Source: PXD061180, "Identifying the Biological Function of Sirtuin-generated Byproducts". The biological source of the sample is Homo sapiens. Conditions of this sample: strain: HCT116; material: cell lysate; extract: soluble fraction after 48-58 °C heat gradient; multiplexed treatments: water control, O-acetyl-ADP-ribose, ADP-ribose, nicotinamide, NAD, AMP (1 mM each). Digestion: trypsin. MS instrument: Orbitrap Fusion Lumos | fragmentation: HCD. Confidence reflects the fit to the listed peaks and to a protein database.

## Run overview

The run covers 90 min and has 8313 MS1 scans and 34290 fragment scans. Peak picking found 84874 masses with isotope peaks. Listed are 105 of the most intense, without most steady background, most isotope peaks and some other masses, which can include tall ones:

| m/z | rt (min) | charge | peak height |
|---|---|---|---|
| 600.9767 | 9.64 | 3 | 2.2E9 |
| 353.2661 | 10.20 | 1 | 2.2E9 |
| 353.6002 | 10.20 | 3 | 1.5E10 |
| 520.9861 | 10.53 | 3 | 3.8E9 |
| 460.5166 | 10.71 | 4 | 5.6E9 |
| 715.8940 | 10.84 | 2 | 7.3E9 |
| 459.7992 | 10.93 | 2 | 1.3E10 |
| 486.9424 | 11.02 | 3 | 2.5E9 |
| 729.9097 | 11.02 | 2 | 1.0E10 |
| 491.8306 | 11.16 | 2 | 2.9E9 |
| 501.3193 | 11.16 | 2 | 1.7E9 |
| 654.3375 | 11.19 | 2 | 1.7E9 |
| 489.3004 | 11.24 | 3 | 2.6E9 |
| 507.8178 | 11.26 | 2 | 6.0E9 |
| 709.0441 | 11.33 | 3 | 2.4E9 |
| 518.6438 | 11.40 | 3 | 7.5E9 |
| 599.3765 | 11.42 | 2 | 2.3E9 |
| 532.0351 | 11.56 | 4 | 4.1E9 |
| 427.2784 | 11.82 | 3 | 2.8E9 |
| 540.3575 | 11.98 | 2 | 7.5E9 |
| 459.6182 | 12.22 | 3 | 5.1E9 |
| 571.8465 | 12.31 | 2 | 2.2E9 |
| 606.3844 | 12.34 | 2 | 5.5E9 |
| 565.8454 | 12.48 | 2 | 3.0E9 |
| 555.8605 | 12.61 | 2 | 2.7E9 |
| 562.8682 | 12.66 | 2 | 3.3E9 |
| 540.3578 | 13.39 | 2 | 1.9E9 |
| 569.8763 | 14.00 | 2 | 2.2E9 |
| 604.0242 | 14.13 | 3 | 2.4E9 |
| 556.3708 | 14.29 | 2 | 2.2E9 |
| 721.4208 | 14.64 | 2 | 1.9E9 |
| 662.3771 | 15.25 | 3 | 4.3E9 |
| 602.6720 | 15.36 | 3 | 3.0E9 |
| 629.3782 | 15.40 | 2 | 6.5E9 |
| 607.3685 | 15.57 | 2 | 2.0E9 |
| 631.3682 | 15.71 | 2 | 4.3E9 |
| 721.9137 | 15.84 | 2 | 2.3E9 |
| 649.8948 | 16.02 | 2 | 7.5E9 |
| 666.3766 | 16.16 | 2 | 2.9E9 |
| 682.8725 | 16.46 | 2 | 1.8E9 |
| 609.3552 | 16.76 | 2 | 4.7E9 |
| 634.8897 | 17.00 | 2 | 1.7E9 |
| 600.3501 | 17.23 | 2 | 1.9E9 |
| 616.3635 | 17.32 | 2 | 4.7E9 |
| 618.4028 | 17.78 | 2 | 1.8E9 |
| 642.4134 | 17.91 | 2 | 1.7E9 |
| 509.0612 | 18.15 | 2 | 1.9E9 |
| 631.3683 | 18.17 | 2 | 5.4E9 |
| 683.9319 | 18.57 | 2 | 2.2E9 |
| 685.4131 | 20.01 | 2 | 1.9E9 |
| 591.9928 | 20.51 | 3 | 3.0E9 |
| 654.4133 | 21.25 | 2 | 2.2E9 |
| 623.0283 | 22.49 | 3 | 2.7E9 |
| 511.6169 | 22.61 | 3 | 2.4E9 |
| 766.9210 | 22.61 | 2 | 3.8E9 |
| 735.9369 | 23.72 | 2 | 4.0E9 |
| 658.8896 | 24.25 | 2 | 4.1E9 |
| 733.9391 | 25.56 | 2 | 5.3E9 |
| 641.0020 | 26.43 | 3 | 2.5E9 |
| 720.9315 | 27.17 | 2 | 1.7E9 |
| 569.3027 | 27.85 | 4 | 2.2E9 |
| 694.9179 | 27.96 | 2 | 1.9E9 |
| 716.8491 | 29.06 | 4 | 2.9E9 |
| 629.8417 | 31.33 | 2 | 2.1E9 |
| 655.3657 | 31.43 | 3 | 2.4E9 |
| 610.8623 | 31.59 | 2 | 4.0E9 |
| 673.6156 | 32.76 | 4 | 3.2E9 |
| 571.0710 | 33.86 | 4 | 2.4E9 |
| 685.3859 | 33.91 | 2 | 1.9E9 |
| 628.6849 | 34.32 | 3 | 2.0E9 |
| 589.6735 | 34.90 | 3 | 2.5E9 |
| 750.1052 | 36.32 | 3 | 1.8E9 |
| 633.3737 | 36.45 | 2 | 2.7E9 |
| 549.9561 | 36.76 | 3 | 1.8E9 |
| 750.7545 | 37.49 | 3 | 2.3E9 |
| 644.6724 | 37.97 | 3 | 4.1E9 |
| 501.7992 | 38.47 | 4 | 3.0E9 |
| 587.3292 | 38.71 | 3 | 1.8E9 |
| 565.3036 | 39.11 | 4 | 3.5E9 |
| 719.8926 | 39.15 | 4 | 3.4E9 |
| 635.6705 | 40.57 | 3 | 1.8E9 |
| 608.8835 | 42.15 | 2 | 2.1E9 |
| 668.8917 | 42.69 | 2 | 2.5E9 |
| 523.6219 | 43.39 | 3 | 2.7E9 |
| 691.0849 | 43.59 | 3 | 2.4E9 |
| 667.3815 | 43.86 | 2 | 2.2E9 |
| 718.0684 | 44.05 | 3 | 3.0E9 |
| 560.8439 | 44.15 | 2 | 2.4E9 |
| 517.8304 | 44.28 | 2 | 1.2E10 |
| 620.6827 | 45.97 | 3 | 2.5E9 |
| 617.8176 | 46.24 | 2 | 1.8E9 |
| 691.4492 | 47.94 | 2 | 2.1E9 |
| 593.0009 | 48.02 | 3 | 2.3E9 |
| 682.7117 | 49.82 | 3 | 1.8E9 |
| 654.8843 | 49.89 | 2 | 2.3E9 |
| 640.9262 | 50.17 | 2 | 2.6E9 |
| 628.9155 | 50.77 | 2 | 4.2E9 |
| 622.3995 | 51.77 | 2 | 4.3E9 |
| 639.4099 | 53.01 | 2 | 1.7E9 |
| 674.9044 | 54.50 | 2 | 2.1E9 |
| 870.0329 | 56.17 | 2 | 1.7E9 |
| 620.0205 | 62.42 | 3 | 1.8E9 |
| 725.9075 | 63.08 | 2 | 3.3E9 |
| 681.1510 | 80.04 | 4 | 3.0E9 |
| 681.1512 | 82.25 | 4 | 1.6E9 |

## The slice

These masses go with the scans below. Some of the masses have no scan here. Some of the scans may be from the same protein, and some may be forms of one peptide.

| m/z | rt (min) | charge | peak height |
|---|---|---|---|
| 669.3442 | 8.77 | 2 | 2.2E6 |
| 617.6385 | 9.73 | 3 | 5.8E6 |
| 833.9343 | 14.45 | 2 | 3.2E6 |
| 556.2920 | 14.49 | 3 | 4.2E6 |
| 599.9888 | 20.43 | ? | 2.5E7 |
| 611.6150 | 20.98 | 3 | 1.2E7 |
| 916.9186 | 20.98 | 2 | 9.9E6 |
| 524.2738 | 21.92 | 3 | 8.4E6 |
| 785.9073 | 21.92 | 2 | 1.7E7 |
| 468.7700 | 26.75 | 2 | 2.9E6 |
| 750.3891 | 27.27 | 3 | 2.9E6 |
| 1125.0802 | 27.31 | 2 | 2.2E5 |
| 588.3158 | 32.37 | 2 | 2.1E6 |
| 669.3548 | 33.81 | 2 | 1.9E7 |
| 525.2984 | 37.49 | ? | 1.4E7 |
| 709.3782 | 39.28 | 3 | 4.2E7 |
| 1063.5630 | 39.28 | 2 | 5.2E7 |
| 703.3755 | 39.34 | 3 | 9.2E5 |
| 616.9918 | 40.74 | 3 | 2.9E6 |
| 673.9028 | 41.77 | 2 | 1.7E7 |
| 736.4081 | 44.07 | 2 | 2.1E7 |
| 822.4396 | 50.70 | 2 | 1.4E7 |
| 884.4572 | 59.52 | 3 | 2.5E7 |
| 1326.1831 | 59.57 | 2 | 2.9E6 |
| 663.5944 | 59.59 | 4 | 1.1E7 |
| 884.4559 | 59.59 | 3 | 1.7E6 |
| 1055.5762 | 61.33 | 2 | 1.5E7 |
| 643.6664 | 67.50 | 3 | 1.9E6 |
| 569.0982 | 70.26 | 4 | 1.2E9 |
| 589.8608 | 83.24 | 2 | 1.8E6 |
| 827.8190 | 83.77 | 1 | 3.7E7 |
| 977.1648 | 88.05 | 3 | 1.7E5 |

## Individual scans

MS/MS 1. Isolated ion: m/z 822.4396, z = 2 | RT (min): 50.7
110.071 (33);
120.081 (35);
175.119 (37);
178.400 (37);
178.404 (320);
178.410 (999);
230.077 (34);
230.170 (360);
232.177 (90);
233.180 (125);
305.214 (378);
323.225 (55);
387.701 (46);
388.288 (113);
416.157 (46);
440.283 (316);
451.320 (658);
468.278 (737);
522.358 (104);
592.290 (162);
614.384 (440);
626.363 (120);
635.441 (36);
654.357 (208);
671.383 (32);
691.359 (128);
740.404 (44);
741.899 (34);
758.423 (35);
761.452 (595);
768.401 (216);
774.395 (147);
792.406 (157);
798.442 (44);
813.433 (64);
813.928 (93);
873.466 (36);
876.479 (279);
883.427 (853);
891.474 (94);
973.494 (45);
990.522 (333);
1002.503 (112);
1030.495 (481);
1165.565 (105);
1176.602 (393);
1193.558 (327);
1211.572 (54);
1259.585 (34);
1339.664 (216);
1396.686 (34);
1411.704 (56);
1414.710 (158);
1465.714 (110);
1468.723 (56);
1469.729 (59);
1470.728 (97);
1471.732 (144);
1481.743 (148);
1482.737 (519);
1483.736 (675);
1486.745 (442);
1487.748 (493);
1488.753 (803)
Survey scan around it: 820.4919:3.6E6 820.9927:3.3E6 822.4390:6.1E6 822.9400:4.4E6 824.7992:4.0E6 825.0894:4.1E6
Annotation:
ion	m/z
imm. F	120.081
internal ND	230.077
cleaved tag	305.214
internal WND	416.157
a1	440.283
y1	451.320
b1	468.278
y2	614.384
a2	626.363
b2	654.357
a3	740.404
y3	761.452
b3	768.401
precursor-18(2+)	813.433
precursor-17(2+)	813.928
y4	876.479
b4	883.427
y5-17	973.494
y5	990.522
a5	1002.503
b5	1030.495
a6	1165.565
y6	1176.602
b6	1193.558
Rank 1: (+304.21)-YWNDFYK(+304.21), probability 0.99

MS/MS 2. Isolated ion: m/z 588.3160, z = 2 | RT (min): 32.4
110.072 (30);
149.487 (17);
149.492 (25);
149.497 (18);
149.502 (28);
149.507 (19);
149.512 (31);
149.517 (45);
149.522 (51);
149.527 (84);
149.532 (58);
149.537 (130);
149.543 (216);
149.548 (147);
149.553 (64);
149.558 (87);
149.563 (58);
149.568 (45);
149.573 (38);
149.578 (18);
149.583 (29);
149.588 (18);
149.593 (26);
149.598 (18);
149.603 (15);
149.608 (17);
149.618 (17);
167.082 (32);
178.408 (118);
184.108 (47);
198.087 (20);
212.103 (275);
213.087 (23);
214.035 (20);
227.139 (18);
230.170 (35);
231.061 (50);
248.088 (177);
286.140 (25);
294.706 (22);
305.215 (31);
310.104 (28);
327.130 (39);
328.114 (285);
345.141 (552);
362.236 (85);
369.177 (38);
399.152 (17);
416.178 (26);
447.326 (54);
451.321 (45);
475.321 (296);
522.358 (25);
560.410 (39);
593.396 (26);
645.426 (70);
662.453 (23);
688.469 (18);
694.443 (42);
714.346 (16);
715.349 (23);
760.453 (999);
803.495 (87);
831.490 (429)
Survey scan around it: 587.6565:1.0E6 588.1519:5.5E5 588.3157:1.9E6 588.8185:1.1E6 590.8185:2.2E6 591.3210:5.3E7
Annotation:
ion	m/z
internal PN-28	184.108
internal PN	212.103
y2-17	231.061
y2	248.088
internal LGD	286.140
cleaved tag	305.215
y3-18	327.130
y3-17	328.114
y3	345.141
b1	362.236
y4-17	399.152
y4	416.178
a2	447.326
b2	475.321
a3	560.410
b4	645.426
b5	760.453
a6	803.495
b6	831.490
Rank 1: (+304.21)-GLLGDAPND, probability 0.99

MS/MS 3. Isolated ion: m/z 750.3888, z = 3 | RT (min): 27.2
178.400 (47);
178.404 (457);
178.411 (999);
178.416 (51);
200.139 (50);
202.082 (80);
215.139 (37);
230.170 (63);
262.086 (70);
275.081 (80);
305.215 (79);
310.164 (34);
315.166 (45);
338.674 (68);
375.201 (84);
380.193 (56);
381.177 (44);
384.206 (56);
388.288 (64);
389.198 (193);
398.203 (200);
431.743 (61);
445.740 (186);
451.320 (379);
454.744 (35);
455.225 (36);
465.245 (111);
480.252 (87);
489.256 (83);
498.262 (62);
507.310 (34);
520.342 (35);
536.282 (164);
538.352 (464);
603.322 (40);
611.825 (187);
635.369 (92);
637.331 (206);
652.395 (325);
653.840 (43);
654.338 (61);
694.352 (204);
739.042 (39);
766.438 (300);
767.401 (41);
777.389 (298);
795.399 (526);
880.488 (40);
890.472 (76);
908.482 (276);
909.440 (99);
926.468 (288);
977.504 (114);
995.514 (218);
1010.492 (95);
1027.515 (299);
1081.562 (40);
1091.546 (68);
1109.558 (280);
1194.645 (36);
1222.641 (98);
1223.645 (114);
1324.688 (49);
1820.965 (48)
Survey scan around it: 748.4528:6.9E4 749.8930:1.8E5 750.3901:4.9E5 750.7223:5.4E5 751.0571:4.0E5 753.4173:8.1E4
Annotation:
ion	m/z
internal SN	202.082
internal TL	215.139
internal TC(+57.02)	262.086
internal C(+57.02)N	275.081
cleaved tag	305.215
internal LSN	315.166
y1	451.320
y5-17(2+)	455.225
b1	465.245
y2-18	520.342
b2	536.282
y2	538.352
y3-17	635.369
b3	637.331
y3	652.395
b4	694.352
y4	766.438
a5	767.401
b5-18	777.389
b5	795.399
a6	880.488
b6-18	890.472
b6	908.482
y5-17	909.440
y5	926.468
b7-18	977.504
b7	995.514
y6-17	1010.492
y6	1027.515
a8	1081.562
b8-18	1091.546
b8	1109.558
a9	1194.645
b9	1222.641
b9+i	1223.645
Rank 1: (+304.21)-C(+57.02)ATGTLSNLTC(+57.02)NNSK(+304.21), probability 0.99

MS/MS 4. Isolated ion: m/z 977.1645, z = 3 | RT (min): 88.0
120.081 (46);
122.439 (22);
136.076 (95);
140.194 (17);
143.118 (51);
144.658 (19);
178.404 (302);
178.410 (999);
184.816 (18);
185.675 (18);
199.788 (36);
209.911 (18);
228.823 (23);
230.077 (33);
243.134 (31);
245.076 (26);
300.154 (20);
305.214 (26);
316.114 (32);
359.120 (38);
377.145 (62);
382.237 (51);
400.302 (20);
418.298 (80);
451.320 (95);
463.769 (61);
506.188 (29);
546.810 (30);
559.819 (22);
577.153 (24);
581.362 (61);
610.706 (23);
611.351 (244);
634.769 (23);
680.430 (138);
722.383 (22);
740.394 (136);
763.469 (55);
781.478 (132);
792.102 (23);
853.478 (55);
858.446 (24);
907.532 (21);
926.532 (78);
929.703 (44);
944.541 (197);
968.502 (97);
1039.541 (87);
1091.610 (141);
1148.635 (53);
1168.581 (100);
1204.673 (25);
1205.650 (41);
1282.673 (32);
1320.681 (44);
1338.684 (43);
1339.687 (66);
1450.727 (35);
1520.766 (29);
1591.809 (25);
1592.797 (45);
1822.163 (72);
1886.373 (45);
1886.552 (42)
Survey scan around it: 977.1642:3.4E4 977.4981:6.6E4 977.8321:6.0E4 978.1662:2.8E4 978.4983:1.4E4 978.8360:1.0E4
Annotation:
ion	m/z
imm. F	120.081
imm. Y	136.076
internal GGD	230.077
internal LE	243.134
internal DE	245.076
internal GLE	300.154
cleaved tag	305.214
internal DEA	316.114
internal GGDE	359.120
internal FGGD	377.145
b1	418.298
y1	451.320
b2	581.362
y2	611.351
b3	680.430
y3-18	722.383
y3	740.394
b4-18	763.469
b4	781.478
y4	853.478
b5-18	926.532
b5	944.541
y5	968.502
y6	1039.541
b6	1091.610
b7	1148.635
y7	1168.581
b8	1205.650
b9	1320.681
y9	1338.684
y9+i	1339.687
b11	1520.766
b12	1591.809
Rank 1: (+304.21)-LYVTYFGGDEAAGLEADLEC(+57.02)K(+304.21), probability 0.99

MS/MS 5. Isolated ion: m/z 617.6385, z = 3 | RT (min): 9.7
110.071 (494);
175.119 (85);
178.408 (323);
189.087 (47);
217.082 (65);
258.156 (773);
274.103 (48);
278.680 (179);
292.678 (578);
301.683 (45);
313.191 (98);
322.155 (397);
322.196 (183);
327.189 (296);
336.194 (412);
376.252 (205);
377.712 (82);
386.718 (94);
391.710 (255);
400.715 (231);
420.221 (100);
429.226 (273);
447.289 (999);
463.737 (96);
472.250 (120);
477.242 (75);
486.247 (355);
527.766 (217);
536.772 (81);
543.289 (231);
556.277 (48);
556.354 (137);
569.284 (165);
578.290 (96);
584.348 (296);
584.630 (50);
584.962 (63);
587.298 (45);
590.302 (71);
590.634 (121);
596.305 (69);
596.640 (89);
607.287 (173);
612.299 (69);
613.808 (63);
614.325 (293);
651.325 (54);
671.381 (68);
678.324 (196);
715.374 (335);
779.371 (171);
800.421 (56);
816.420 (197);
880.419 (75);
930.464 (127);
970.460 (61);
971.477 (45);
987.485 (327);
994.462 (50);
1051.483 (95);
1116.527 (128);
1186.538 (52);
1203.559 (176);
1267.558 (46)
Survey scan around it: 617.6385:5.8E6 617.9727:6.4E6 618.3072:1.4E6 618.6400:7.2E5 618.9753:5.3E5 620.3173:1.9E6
Annotation:
ion	m/z
imm. H	110.071
y1	175.119
internal SE-28	189.087
internal SE	217.082
y2-64	258.156
internal SEG	274.103
b3(2+)	292.678
y2	322.155
b4-18(2+)	327.189
b4(2+)	336.194
b1	376.252
b5-18(2+)	391.710
b5(2+)	400.715
b6-18(2+)	420.221
b6(2+)	429.226
b2	447.289
b7-18(2+)	477.242
b7(2+)	486.247
b8-18(2+)	527.766
b8(2+)	536.772
y5-64	543.289
a3	556.354
b9-18(2+)	578.290
b3	584.348
b9(2+)	587.298
precursor-64(3+)	596.305
precursor-64(3+)+i	596.640
y5	607.287
b10-18(2+)	613.808
y6-64	614.325
b11(2+)	651.325
b4	671.381
y6	678.324
y7-64	715.374
y7	779.371
b5	800.421
y8-64	816.420
y8	880.419
y9-64	930.464
y10-64	987.485
y9	994.462
y10	1051.483
y11-64	1116.527
y12-64	1203.559
y12	1267.558
Rank 1: (+304.21)-AAHSEGNTTAGLDM(+15.99)R, probability 0.99

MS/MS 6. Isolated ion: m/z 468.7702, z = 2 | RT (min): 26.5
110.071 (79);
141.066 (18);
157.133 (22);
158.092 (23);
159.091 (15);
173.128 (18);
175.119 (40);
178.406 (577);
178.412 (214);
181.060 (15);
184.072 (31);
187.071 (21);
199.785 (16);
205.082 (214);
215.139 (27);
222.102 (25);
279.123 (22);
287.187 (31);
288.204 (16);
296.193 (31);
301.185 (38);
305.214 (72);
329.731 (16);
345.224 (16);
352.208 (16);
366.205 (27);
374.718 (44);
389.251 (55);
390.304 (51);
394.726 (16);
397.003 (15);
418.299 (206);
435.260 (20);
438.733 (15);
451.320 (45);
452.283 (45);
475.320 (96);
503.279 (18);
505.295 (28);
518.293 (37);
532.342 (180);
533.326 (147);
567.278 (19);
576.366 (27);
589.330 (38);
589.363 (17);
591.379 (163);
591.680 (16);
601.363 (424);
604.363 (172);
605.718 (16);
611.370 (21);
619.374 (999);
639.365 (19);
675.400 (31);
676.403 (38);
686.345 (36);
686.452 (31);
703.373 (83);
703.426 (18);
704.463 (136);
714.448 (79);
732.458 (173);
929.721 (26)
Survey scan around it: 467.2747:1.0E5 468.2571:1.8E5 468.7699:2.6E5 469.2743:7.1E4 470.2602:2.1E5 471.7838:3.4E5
Annotation:
ion	m/z
y2-18	187.071
y2	205.082
cleaved tag	305.214
a1	390.304
b1	418.299
b2	475.320
b3	532.342
a4	591.379
b4-18	601.363
b4	619.374
a5	704.463
b5-18	714.448
b5	732.458
Rank 1: (+304.21)-LGGSLAD, probability 0.90

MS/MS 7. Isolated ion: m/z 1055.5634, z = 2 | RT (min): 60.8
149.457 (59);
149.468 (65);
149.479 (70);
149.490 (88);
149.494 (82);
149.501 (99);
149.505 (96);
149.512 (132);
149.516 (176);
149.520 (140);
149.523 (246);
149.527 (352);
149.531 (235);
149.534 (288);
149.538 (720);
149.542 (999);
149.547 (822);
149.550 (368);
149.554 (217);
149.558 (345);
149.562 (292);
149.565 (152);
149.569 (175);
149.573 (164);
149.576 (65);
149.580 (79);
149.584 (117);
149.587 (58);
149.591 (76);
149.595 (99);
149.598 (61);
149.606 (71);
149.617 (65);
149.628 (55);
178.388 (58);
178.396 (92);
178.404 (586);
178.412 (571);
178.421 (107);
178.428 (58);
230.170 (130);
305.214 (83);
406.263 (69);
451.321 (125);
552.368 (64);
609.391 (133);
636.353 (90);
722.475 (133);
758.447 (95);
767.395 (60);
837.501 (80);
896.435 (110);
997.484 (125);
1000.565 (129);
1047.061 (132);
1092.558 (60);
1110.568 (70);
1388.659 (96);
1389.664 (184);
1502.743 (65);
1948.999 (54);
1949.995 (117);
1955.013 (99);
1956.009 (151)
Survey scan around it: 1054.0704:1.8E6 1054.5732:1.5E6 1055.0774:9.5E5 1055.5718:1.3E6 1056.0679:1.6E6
Annotation:
ion	m/z
cleaved tag	305.214
b1	406.263
y1	451.321
y2	552.368
y3	609.391
b3	636.353
y4	722.475
b4	767.395
y5	837.501
b5	896.435
b6	997.484
y6	1000.565
precursor-17(2+)	1047.061
b7-18	1092.558
b7	1110.568
b9	1388.659
Rank 1: (+304.21)-TTEMETIYDLGTK(+304.21), probability 0.90

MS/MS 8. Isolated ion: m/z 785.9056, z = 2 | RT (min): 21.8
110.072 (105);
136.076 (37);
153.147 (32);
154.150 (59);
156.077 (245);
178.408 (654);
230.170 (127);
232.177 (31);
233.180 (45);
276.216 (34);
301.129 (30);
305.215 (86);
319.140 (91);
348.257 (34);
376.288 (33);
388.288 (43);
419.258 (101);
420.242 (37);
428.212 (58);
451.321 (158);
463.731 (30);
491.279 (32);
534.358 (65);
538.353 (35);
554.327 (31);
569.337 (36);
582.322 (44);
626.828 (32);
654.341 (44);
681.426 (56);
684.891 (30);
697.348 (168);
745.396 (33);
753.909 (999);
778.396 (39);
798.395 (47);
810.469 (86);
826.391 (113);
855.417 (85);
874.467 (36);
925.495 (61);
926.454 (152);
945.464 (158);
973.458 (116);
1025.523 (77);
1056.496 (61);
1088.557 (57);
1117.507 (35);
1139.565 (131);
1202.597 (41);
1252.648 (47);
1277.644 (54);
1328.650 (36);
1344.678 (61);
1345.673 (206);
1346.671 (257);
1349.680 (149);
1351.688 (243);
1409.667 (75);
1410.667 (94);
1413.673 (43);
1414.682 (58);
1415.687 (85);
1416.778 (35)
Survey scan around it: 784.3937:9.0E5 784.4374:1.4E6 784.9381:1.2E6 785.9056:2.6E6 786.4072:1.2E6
Annotation:
ion	m/z
imm. Y	136.076
cleaved tag	305.215
b1	419.258
y1	451.321
y2-64	534.358
a2	554.327
b2	582.322
y3-64	681.426
b3	697.348
precursor-64(2+)	753.909
a4	798.395
y4-64	810.469
b4	826.391
y4	874.467
y5-64	925.495
a5	945.464
b5	973.458
b6-64	1056.496
y6-64	1088.557
Rank 1: (+304.21)-NYDEFM(+15.99)K(+304.21), probability 0.90

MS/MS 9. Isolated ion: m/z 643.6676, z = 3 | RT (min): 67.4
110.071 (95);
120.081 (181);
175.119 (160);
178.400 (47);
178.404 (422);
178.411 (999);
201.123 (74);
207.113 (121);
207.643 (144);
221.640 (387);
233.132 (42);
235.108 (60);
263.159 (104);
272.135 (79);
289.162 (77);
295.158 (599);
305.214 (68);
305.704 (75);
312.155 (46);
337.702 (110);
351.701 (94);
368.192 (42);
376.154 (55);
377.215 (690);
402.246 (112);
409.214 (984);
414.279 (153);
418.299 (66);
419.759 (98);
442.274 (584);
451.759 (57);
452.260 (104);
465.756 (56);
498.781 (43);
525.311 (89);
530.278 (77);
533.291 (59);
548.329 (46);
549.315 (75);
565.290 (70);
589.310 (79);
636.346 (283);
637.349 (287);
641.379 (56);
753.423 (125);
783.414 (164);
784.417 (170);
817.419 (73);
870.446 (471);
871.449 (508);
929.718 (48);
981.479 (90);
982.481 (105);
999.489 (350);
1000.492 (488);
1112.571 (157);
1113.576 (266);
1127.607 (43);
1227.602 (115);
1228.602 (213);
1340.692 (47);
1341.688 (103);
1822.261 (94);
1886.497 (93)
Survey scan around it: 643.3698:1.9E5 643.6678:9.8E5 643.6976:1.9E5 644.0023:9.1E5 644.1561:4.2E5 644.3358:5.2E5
Annotation:
ion	m/z
imm. H	110.071
imm. F	120.081
y1	175.119
internal SF-28	207.113
b1(2+)	221.640
internal SF	235.108
y2-17	272.135
y2	289.162
b2(2+)	295.158
cleaved tag	305.214
b3(2+)	351.701
internal M(+15.99)LD	376.154
y3	402.246
b4(2+)	409.214
a1	414.279
b1	442.274
b5(2+)	465.756
b2-64	525.311
b6(2+)	530.278
y4	549.315
b2	589.310
y5	636.346
b4-64	753.423
y6	783.414
b4	817.419
y7	870.446
y7+i	871.449
y8-18	981.479
y8-18+i	982.481
y8	999.489
y9	1112.571
y10	1227.602
y11	1340.692
Rank 1: (+304.21)-HM(+15.99)LDIESFSFLNR, probability 0.99

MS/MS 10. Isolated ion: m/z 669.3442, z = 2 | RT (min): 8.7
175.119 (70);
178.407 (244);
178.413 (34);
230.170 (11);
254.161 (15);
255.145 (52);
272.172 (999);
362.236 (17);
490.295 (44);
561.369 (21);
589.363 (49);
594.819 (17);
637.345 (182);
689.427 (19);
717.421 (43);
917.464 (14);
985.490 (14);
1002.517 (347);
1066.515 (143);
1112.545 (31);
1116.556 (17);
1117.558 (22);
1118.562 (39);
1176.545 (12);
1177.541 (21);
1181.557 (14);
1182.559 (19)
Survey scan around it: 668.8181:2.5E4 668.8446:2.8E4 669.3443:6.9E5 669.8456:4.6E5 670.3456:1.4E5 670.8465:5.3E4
Annotation:
ion	m/z
y1	175.119
y2-18	254.161
y2-17	255.145
y2	272.172
b1	362.236
b2	490.295
a3	561.369
b3	589.363
precursor-64(2+)	637.345
a4	689.427
b4	717.421
b7-64	1002.517
b7	1066.515
Rank 1: (+304.21)-GQVQM(+15.99)SDPR, probability 0.99

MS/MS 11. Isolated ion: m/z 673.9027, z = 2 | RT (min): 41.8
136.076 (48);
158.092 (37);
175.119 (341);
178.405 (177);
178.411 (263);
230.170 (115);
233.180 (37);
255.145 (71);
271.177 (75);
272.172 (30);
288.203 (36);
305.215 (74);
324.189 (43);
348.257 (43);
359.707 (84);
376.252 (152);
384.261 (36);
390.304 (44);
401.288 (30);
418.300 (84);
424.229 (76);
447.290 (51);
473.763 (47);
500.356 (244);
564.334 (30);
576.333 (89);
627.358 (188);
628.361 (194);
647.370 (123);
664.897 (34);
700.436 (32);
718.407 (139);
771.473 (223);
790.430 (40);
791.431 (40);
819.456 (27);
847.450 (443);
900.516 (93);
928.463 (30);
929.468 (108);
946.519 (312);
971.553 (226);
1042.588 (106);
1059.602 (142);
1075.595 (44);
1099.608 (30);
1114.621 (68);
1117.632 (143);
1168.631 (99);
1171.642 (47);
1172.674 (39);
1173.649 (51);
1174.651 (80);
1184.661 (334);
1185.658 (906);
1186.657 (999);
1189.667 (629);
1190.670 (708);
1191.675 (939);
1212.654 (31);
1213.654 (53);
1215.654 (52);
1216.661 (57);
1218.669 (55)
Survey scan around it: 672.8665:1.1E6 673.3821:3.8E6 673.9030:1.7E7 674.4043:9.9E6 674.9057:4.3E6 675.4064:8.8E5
Annotation:
ion	m/z
y1-17	158.092
y1	175.119
y2-17	271.177
y2	288.203
cleaved tag	305.215
a1	348.257
b1	376.252
y3-17	384.261
y3	401.288
b2	447.290
y4	500.356
b3	576.333
b4	647.370
precursor-18(2+)	664.897
y6	700.436
b5	718.407
y7	771.473
a6	819.456
b6	847.450
y8	900.516
b7	946.519
y9	971.553
b8	1059.602
Rank 1: (+304.21)-AAEAAEVILR, probability 0.99

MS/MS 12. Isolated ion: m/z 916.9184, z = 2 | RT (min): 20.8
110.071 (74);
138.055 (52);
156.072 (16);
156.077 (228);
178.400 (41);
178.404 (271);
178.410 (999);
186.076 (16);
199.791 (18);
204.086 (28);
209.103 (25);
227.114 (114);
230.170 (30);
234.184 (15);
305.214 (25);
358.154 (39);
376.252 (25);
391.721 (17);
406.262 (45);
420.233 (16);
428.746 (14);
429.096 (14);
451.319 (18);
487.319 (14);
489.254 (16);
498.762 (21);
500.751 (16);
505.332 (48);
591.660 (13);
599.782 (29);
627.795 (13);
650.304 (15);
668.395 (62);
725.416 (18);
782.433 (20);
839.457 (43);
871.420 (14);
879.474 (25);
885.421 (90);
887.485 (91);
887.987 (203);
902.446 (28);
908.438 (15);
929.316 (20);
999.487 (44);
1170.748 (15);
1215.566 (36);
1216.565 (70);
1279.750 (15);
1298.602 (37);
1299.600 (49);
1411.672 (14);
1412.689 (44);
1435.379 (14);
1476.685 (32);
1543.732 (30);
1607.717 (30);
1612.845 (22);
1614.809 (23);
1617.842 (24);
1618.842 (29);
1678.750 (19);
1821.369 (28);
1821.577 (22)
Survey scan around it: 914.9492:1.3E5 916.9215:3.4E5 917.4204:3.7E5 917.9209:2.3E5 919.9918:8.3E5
Annotation:
ion	m/z
imm. H	110.071
y1	156.077
y2-18	209.103
y2	227.114
cleaved tag	305.214
y3	358.154
b1	406.262
b2-18	487.319
b2	505.332
b3	668.395
b4	725.416
b5	782.433
b6	839.457
b7	999.487
b9	1215.566
b10-64	1298.602
b10-64+i	1299.600
Rank 1: (+304.21)-TVYGGGC(+57.02)SEM(+15.99)LMAH, probability 0.98

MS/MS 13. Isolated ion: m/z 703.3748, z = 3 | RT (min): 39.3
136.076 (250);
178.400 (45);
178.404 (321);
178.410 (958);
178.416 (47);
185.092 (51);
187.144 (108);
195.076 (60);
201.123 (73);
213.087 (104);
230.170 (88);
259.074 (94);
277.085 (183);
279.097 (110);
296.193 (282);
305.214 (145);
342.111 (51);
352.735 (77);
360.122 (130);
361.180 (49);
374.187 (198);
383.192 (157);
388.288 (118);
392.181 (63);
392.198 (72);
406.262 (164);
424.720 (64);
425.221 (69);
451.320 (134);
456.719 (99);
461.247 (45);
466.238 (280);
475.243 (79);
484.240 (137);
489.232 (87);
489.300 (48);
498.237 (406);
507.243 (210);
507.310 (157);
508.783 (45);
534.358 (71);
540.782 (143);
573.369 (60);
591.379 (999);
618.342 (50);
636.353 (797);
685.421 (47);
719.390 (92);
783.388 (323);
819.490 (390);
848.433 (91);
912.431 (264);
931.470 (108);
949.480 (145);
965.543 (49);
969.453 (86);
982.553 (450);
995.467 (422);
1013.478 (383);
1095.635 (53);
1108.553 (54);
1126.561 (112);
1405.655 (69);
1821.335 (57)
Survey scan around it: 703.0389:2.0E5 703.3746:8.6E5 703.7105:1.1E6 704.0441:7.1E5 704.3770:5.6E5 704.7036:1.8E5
Relative to scan 7, the neutral mass is about 2.01 Da lighter. Recurring here: that scan's b1, b3 and y1.
Annotation:
ion	m/z
imm. Y	136.076
internal EM(+15.99)-18	259.074
internal EM(+15.99)	277.085
internal YD	279.097
y3(2+)	296.193
cleaved tag	305.214
y4(2+)	352.735
internal IYD	392.181
b1	406.262
y1	451.320
b2-18	489.300
internal ETIY	507.243
b2	507.310
y2	534.358
y3-18	573.369
y3	591.379
b3-18	618.342
b3	636.353
b4-64	719.390
b4	783.388
y5	819.490
b5-64	848.433
b5	912.431
b6-64	949.480
y6	982.553
b6-18	995.467
b6	1013.478
y7	1095.635
b7-18	1108.553
b7	1126.561
Rank 1: (+304.21)-TTEM(+15.99)ETIYDLGT(-18.01)K(+304.21), probability 0.90

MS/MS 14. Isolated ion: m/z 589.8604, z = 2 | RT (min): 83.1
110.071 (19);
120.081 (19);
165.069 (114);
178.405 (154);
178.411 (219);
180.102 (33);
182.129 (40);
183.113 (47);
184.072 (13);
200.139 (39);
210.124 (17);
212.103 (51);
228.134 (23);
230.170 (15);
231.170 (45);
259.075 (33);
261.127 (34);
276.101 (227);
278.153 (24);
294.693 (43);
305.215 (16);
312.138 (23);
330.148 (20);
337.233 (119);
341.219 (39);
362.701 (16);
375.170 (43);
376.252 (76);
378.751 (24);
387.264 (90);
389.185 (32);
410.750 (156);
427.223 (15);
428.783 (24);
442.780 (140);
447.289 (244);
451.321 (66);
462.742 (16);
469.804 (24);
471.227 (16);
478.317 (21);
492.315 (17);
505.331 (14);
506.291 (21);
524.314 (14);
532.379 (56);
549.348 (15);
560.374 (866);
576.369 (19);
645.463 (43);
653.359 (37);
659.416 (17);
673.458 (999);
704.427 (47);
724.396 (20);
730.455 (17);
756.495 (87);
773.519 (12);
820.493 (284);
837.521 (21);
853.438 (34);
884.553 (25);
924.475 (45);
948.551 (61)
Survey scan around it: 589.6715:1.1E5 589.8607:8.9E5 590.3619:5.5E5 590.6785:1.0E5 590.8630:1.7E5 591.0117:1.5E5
Annotation:
ion	m/z
internal QV-28	200.139
internal QV	228.134
y2	231.170
internal IM(+15.99)	261.127
internal M(+15.99)Q	276.101
cleaved tag	305.215
y3-18	341.219
internal M(+15.99)QV	375.170
b1	376.252
internal IM(+15.99)Q	389.185
b2	447.289
a3	532.379
b3	560.374
a4	645.463
b4	673.458
b5-64	756.495
b5	820.493
b6-64	884.553
b6	948.551
Rank 1: (+304.21)-AALIM(+15.99)QVL, probability 0.99

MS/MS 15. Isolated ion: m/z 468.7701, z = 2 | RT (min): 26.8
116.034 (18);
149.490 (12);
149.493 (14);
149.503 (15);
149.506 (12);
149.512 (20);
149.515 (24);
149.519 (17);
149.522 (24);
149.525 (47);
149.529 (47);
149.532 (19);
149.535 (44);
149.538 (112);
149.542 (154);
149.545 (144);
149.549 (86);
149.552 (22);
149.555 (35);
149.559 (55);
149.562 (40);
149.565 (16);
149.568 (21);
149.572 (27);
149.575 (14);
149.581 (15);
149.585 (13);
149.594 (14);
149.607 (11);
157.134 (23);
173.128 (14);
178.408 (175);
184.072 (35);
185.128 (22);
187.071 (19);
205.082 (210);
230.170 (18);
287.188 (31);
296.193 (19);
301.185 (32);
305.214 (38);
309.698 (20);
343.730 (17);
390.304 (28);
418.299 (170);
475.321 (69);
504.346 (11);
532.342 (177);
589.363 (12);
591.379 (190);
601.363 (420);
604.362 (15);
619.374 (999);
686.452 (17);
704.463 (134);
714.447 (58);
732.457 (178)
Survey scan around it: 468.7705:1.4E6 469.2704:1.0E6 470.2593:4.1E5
Same precursor as scan 6 and at about the same time. Shared peaks include that scan's b1, b2, b3, b4, b5 and y2.
Annotation:
ion	m/z
y1-18	116.034
internal LA-28	157.134
internal LA	185.128
y2-18	187.071
y2	205.082
cleaved tag	305.214
a1	390.304
b1	418.299
b2	475.321
a3	504.346
b3	532.342
a4	591.379
b4-18	601.363
b4	619.374
a5	704.463
b5-18	714.447
b5	732.457
Rank 1: (+304.21)-LGGSLAD, probability 0.90

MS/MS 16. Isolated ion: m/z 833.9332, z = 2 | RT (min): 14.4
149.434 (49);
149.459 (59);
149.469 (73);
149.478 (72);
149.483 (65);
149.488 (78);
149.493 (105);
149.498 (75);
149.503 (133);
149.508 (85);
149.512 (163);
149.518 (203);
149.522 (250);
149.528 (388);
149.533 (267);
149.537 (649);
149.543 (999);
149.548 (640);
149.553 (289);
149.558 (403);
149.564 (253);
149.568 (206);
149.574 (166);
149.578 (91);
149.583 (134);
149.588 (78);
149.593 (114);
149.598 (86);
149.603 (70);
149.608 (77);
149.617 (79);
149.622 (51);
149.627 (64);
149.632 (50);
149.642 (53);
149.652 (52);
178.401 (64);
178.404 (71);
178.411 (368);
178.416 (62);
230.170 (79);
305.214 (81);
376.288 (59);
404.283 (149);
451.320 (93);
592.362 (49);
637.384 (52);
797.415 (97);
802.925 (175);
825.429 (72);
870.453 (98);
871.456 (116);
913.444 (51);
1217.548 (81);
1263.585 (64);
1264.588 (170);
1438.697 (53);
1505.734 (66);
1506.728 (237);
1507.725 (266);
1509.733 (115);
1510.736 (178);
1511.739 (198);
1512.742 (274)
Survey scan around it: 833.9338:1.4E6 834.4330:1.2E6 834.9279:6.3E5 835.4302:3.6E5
Annotation:
ion	m/z
cleaved tag	305.214
a1	376.288
b1	404.283
y1	451.320
b3	592.362
y3	637.384
y4	797.415
b5	870.453
y8	1263.585
Rank 1: (+304.21)-VSTYDC(+57.02)GEK(+304.21), probability 0.90

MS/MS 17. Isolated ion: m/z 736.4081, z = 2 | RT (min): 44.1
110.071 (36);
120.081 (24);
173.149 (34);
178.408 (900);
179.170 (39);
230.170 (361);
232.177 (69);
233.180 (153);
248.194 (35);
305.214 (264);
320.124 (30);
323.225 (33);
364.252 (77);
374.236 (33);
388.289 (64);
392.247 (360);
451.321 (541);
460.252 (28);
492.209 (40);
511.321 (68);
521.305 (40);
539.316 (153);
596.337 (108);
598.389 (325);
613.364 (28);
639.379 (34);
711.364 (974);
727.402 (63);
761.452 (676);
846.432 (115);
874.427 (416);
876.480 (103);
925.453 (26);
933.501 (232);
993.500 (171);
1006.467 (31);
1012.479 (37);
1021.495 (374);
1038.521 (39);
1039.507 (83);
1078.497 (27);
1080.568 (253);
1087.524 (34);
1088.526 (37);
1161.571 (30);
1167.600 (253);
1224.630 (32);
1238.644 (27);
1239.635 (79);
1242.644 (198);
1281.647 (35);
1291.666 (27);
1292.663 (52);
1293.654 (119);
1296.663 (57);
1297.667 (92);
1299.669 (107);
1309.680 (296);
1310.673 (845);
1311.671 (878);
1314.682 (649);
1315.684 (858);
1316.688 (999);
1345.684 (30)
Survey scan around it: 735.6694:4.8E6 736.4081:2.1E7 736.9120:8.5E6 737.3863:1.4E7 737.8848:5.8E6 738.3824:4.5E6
Annotation:
ion	m/z
imm. F	120.081
cleaved tag	305.214
internal FGD	320.124
a1	364.252
b1	392.247
y1	451.321
a2	511.321
b2-18	521.305
b2	539.316
b3	596.337
y2	598.389
b4	711.364
precursor-18(2+)	727.402
y3	761.452
a5	846.432
b5	874.427
y4	876.480
y5	933.501
a6	993.500
b6	1021.495
y6	1080.568
Rank 1: (+304.21)-SFGDYFK(+304.21), probability 0.99

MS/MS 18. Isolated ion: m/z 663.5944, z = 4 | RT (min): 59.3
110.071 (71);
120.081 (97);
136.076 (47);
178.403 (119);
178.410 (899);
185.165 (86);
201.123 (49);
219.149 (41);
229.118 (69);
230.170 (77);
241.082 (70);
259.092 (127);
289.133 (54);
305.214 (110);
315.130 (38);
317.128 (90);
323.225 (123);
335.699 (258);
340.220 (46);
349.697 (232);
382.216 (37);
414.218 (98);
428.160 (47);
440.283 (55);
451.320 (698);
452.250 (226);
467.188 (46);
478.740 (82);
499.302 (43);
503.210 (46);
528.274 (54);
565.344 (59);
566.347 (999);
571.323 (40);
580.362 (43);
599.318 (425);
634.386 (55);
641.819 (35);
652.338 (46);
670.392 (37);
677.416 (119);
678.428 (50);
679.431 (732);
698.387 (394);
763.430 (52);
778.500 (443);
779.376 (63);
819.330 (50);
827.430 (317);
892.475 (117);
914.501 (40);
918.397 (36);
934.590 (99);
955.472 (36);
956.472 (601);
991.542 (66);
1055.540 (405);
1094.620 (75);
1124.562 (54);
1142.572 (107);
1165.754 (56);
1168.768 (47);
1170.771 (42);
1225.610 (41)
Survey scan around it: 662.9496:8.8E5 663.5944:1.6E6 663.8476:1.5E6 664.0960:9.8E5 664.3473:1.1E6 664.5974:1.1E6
Annotation:
ion	m/z
imm. F	120.081
internal VE-28	201.123
internal VE	229.118
internal EE-18	241.082
internal EE	259.092
cleaved tag	305.214
internal GQE	315.130
internal C(+57.02)GV	317.128
y3(2+)	340.220
y1	451.320
b1	452.250
y2	566.347
a2	571.323
b2	599.318
b3-64	634.386
a3	670.392
y3	679.431
b3	698.387
b4-64	763.430
y4	778.500
b4	827.430
b5-64	892.475
y6	934.590
b5	956.472
b6-64	991.542
b6	1055.540
y7	1094.620
b7-18	1124.562
b7	1142.572
b8-18	1225.610
Rank 1: (+304.21)-M(+15.99)FVEEVSTGQEC(+57.02)GVVLDK(+304.21), probability 0.99

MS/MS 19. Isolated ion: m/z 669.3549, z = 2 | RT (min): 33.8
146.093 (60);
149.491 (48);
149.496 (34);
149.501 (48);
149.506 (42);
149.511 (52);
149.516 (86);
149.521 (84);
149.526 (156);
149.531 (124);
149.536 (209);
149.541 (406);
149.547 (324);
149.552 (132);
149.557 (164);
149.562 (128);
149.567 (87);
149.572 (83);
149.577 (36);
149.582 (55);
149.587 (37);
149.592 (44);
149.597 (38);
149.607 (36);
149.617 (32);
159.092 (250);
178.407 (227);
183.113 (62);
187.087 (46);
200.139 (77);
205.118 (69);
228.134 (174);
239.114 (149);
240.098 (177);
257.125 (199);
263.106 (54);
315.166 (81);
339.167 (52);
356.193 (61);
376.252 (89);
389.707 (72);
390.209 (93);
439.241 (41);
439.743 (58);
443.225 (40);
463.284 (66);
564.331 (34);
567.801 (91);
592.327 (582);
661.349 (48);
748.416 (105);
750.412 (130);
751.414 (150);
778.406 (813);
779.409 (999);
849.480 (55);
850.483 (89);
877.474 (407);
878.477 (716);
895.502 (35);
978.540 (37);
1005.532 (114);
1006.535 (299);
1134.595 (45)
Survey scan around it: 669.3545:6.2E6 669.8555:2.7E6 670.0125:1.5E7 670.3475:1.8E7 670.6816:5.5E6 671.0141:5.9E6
Annotation:
ion	m/z
imm. W	159.092
y2	205.118
y3-18	315.166
internal VQQ	356.193
b1	376.252
y4-18	443.225
b2	463.284
a3	564.331
b3	592.327
a4	750.412
b4	778.406
a5	849.480
b5	877.474
b6	1005.532
Rank 1: (+304.21)-ASEWVQQVS, probability 0.99

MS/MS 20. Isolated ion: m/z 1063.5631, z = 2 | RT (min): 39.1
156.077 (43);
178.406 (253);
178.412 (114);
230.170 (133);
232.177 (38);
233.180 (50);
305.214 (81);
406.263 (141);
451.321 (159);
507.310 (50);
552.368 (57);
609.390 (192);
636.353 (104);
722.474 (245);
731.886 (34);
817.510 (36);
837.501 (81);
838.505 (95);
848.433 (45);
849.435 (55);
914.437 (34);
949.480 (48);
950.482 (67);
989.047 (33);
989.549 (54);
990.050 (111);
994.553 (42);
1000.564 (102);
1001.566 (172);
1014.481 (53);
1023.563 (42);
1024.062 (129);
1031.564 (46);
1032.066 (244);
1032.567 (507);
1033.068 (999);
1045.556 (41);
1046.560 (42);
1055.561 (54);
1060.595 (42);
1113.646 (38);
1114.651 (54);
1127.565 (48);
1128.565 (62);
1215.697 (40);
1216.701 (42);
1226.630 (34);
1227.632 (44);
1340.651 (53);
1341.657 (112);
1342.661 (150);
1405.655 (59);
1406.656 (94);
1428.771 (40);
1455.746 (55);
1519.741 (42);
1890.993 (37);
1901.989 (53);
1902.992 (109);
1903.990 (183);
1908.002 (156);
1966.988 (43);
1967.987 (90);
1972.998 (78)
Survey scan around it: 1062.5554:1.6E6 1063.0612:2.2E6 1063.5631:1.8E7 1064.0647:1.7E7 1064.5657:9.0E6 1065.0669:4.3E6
Relative to scan 7, the neutral mass is about 16.00 Da heavier. The peaks in common include scan 7's b1, b3, y1, y2, y3, y4, y5 and y6.
Annotation:
ion	m/z
cleaved tag	305.214
b1	406.263
y1	451.321
b2	507.310
y2	552.368
y3	609.390
b3	636.353
y4	722.474
y5	837.501
b5-64	848.433
b6-64	949.480
y6	1000.564
precursor-64(2+)	1031.564
y7	1113.646
b9-64	1340.651
Rank 1: (+304.21)-TTEM(+15.99)ETIYDLGTK(+304.21), probability 0.99

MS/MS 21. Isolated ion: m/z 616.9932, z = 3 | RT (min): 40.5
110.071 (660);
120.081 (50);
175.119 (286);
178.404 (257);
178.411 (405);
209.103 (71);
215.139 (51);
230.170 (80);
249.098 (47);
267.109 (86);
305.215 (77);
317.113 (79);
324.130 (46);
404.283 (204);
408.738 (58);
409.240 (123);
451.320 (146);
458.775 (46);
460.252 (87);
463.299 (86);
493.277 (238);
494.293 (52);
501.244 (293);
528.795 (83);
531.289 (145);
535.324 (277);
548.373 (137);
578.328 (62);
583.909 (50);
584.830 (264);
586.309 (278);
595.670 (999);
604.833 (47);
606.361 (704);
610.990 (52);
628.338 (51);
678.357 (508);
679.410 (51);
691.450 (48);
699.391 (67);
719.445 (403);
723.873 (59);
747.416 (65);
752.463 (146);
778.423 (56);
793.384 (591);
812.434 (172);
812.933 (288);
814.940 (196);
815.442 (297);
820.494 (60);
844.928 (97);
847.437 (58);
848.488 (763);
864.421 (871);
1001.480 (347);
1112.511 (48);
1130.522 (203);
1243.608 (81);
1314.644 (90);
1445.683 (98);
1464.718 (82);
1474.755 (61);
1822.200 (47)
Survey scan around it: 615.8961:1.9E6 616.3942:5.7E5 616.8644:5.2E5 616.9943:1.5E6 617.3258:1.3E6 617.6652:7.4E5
Annotation:
ion	m/z
imm. H	110.071
imm. F	120.081
y1	175.119
internal HA	209.103
internal EH-18	249.098
internal EH	267.109
cleaved tag	305.215
internal HAD	324.130
b1	404.283
y4	460.252
b6(2+)	493.277
y9(2+)	501.244
b7(2+)	528.795
y5	531.289
b2	535.324
b8(2+)	586.309
b3	606.361
precursor-18(3+)	610.990
y6	678.357
a4	691.450
b4	719.445
b11(2+)	723.873
y7	793.384
a5	820.494
b5	848.488
y8	864.421
y9	1001.480
y10-18	1112.511
y10	1130.522
y11	1243.608
y12	1314.644
y13	1445.683
Rank 1: (+304.21)-VMAIEHADFAGVER, probability 0.99

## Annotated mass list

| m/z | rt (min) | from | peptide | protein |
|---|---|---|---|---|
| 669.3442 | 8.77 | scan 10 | (+304.21)-GQVQM(+15.99)SDPR | CSTF2T |
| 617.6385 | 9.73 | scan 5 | (+304.21)-AAHSEGNTTAGLDM(+15.99)R | CCT2 |
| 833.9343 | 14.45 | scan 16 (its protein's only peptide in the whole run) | (+304.21)-VSTYDC(+57.02)GEK(+304.21) | MOCOS (rests on one peptide) |
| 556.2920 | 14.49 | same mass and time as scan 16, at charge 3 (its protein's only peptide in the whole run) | (+304.21)-VSTYDC(+57.02)GEK(+304.21) | MOCOS (rests on one peptide) |
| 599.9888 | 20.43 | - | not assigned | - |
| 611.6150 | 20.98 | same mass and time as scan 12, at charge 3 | (+304.21)-TVYGGGC(+57.02)SEM(+15.99)LMAH | CCT2 |
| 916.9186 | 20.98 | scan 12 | (+304.21)-TVYGGGC(+57.02)SEM(+15.99)LMAH | CCT2 |
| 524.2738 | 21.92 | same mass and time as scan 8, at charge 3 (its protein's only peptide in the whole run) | (+304.21)-NYDEFM(+15.99)K(+304.21) | FABP6 (rests on one peptide) |
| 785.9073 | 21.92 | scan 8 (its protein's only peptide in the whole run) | (+304.21)-NYDEFM(+15.99)K(+304.21) | FABP6 (rests on one peptide) |
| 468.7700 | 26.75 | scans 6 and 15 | (+304.21)-LGGSLAD | CCT2 |
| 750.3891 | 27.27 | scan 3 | (+304.21)-C(+57.02)ATGTLSNLTC(+57.02)NNSK(+304.21) | JUP |
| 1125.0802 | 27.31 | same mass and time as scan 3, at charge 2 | (+304.21)-C(+57.02)ATGTLSNLTC(+57.02)NNSK(+304.21) | JUP |
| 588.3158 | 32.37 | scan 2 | (+304.21)-GLLGDAPND | CSTF2T (or a close relative) |
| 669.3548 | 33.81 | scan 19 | (+304.21)-ASEWVQQVS | AARS1 |
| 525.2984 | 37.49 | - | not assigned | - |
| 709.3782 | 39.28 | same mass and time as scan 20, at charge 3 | (+304.21)-TTEM(+15.99)ETIYDLGTK(+304.21) | RUVBL2 |
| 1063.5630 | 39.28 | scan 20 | (+304.21)-TTEM(+15.99)ETIYDLGTK(+304.21) | RUVBL2 |
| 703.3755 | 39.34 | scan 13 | (+304.21)-TTEM(+15.99)ETIYDLGT(-18.01)K(+304.21) | RUVBL2 |
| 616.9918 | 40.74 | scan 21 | (+304.21)-VMAIEHADFAGVER | CCT2 |
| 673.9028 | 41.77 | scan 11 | (+304.21)-AAEAAEVILR | CCT2 |
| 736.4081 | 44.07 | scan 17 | (+304.21)-SFGDYFK(+304.21) | AARS1 |
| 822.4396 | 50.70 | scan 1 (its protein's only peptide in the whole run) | (+304.21)-YWNDFYK(+304.21) | METTL2B (or a close relative) (rests on one peptide) |
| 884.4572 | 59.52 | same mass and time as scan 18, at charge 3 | (+304.21)-M(+15.99)FVEEVSTGQEC(+57.02)GVVLDK(+304.21) | AARS1 |
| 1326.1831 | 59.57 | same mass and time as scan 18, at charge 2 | (+304.21)-M(+15.99)FVEEVSTGQEC(+57.02)GVVLDK(+304.21) | AARS1 |
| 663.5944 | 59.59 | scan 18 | (+304.21)-M(+15.99)FVEEVSTGQEC(+57.02)GVVLDK(+304.21) | AARS1 |
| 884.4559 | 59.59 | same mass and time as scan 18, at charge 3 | (+304.21)-M(+15.99)FVEEVSTGQEC(+57.02)GVVLDK(+304.21) | AARS1 |
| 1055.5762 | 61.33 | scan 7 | (+304.21)-TTEMETIYDLGTK(+304.21) | RUVBL2 |
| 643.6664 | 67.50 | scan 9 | (+304.21)-HM(+15.99)LDIESFSFLNR | RUVBL2 |
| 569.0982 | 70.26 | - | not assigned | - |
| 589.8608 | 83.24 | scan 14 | (+304.21)-AALIM(+15.99)QVL | CSTF2T (or a close relative) |
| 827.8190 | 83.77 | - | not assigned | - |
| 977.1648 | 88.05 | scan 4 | (+304.21)-LYVTYFGGDEAAGLEADLEC(+57.02)K(+304.21) | AARS1 |

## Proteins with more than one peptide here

- Scans 2, 10 and 14: 3 peptides of Cleavage stimulation factor subunit 2 tau variant (CSTF2T, Q9H0L4). These scans cover residues 303-311, 328-336 and 577-584 of its 616 residues. 2 of the peptides could also come from a close relative.
- Scans 4, 17, 18 and 19: 4 peptides of Alanine--tRNA ligase, cytoplasmic (AARS1, P49588). These scans cover residues 105-111, 133-153, 514-531 and 916-924 of its 968 residues.
- Scans 5, 6, 11, 12, 15 and 21: 5 peptides of T-complex protein 1 subunit beta (CCT2, P78371). These scans cover residues 205-211, 309-322, 406-419, 467-481 and 507-516 of its 535 residues.
- Scans 7, 9, 13 and 20: 2 peptides of RuvB-like 2 (RUVBL2, Q9Y230). These scans cover residues 165-177 and 302-314 of its 463 residues.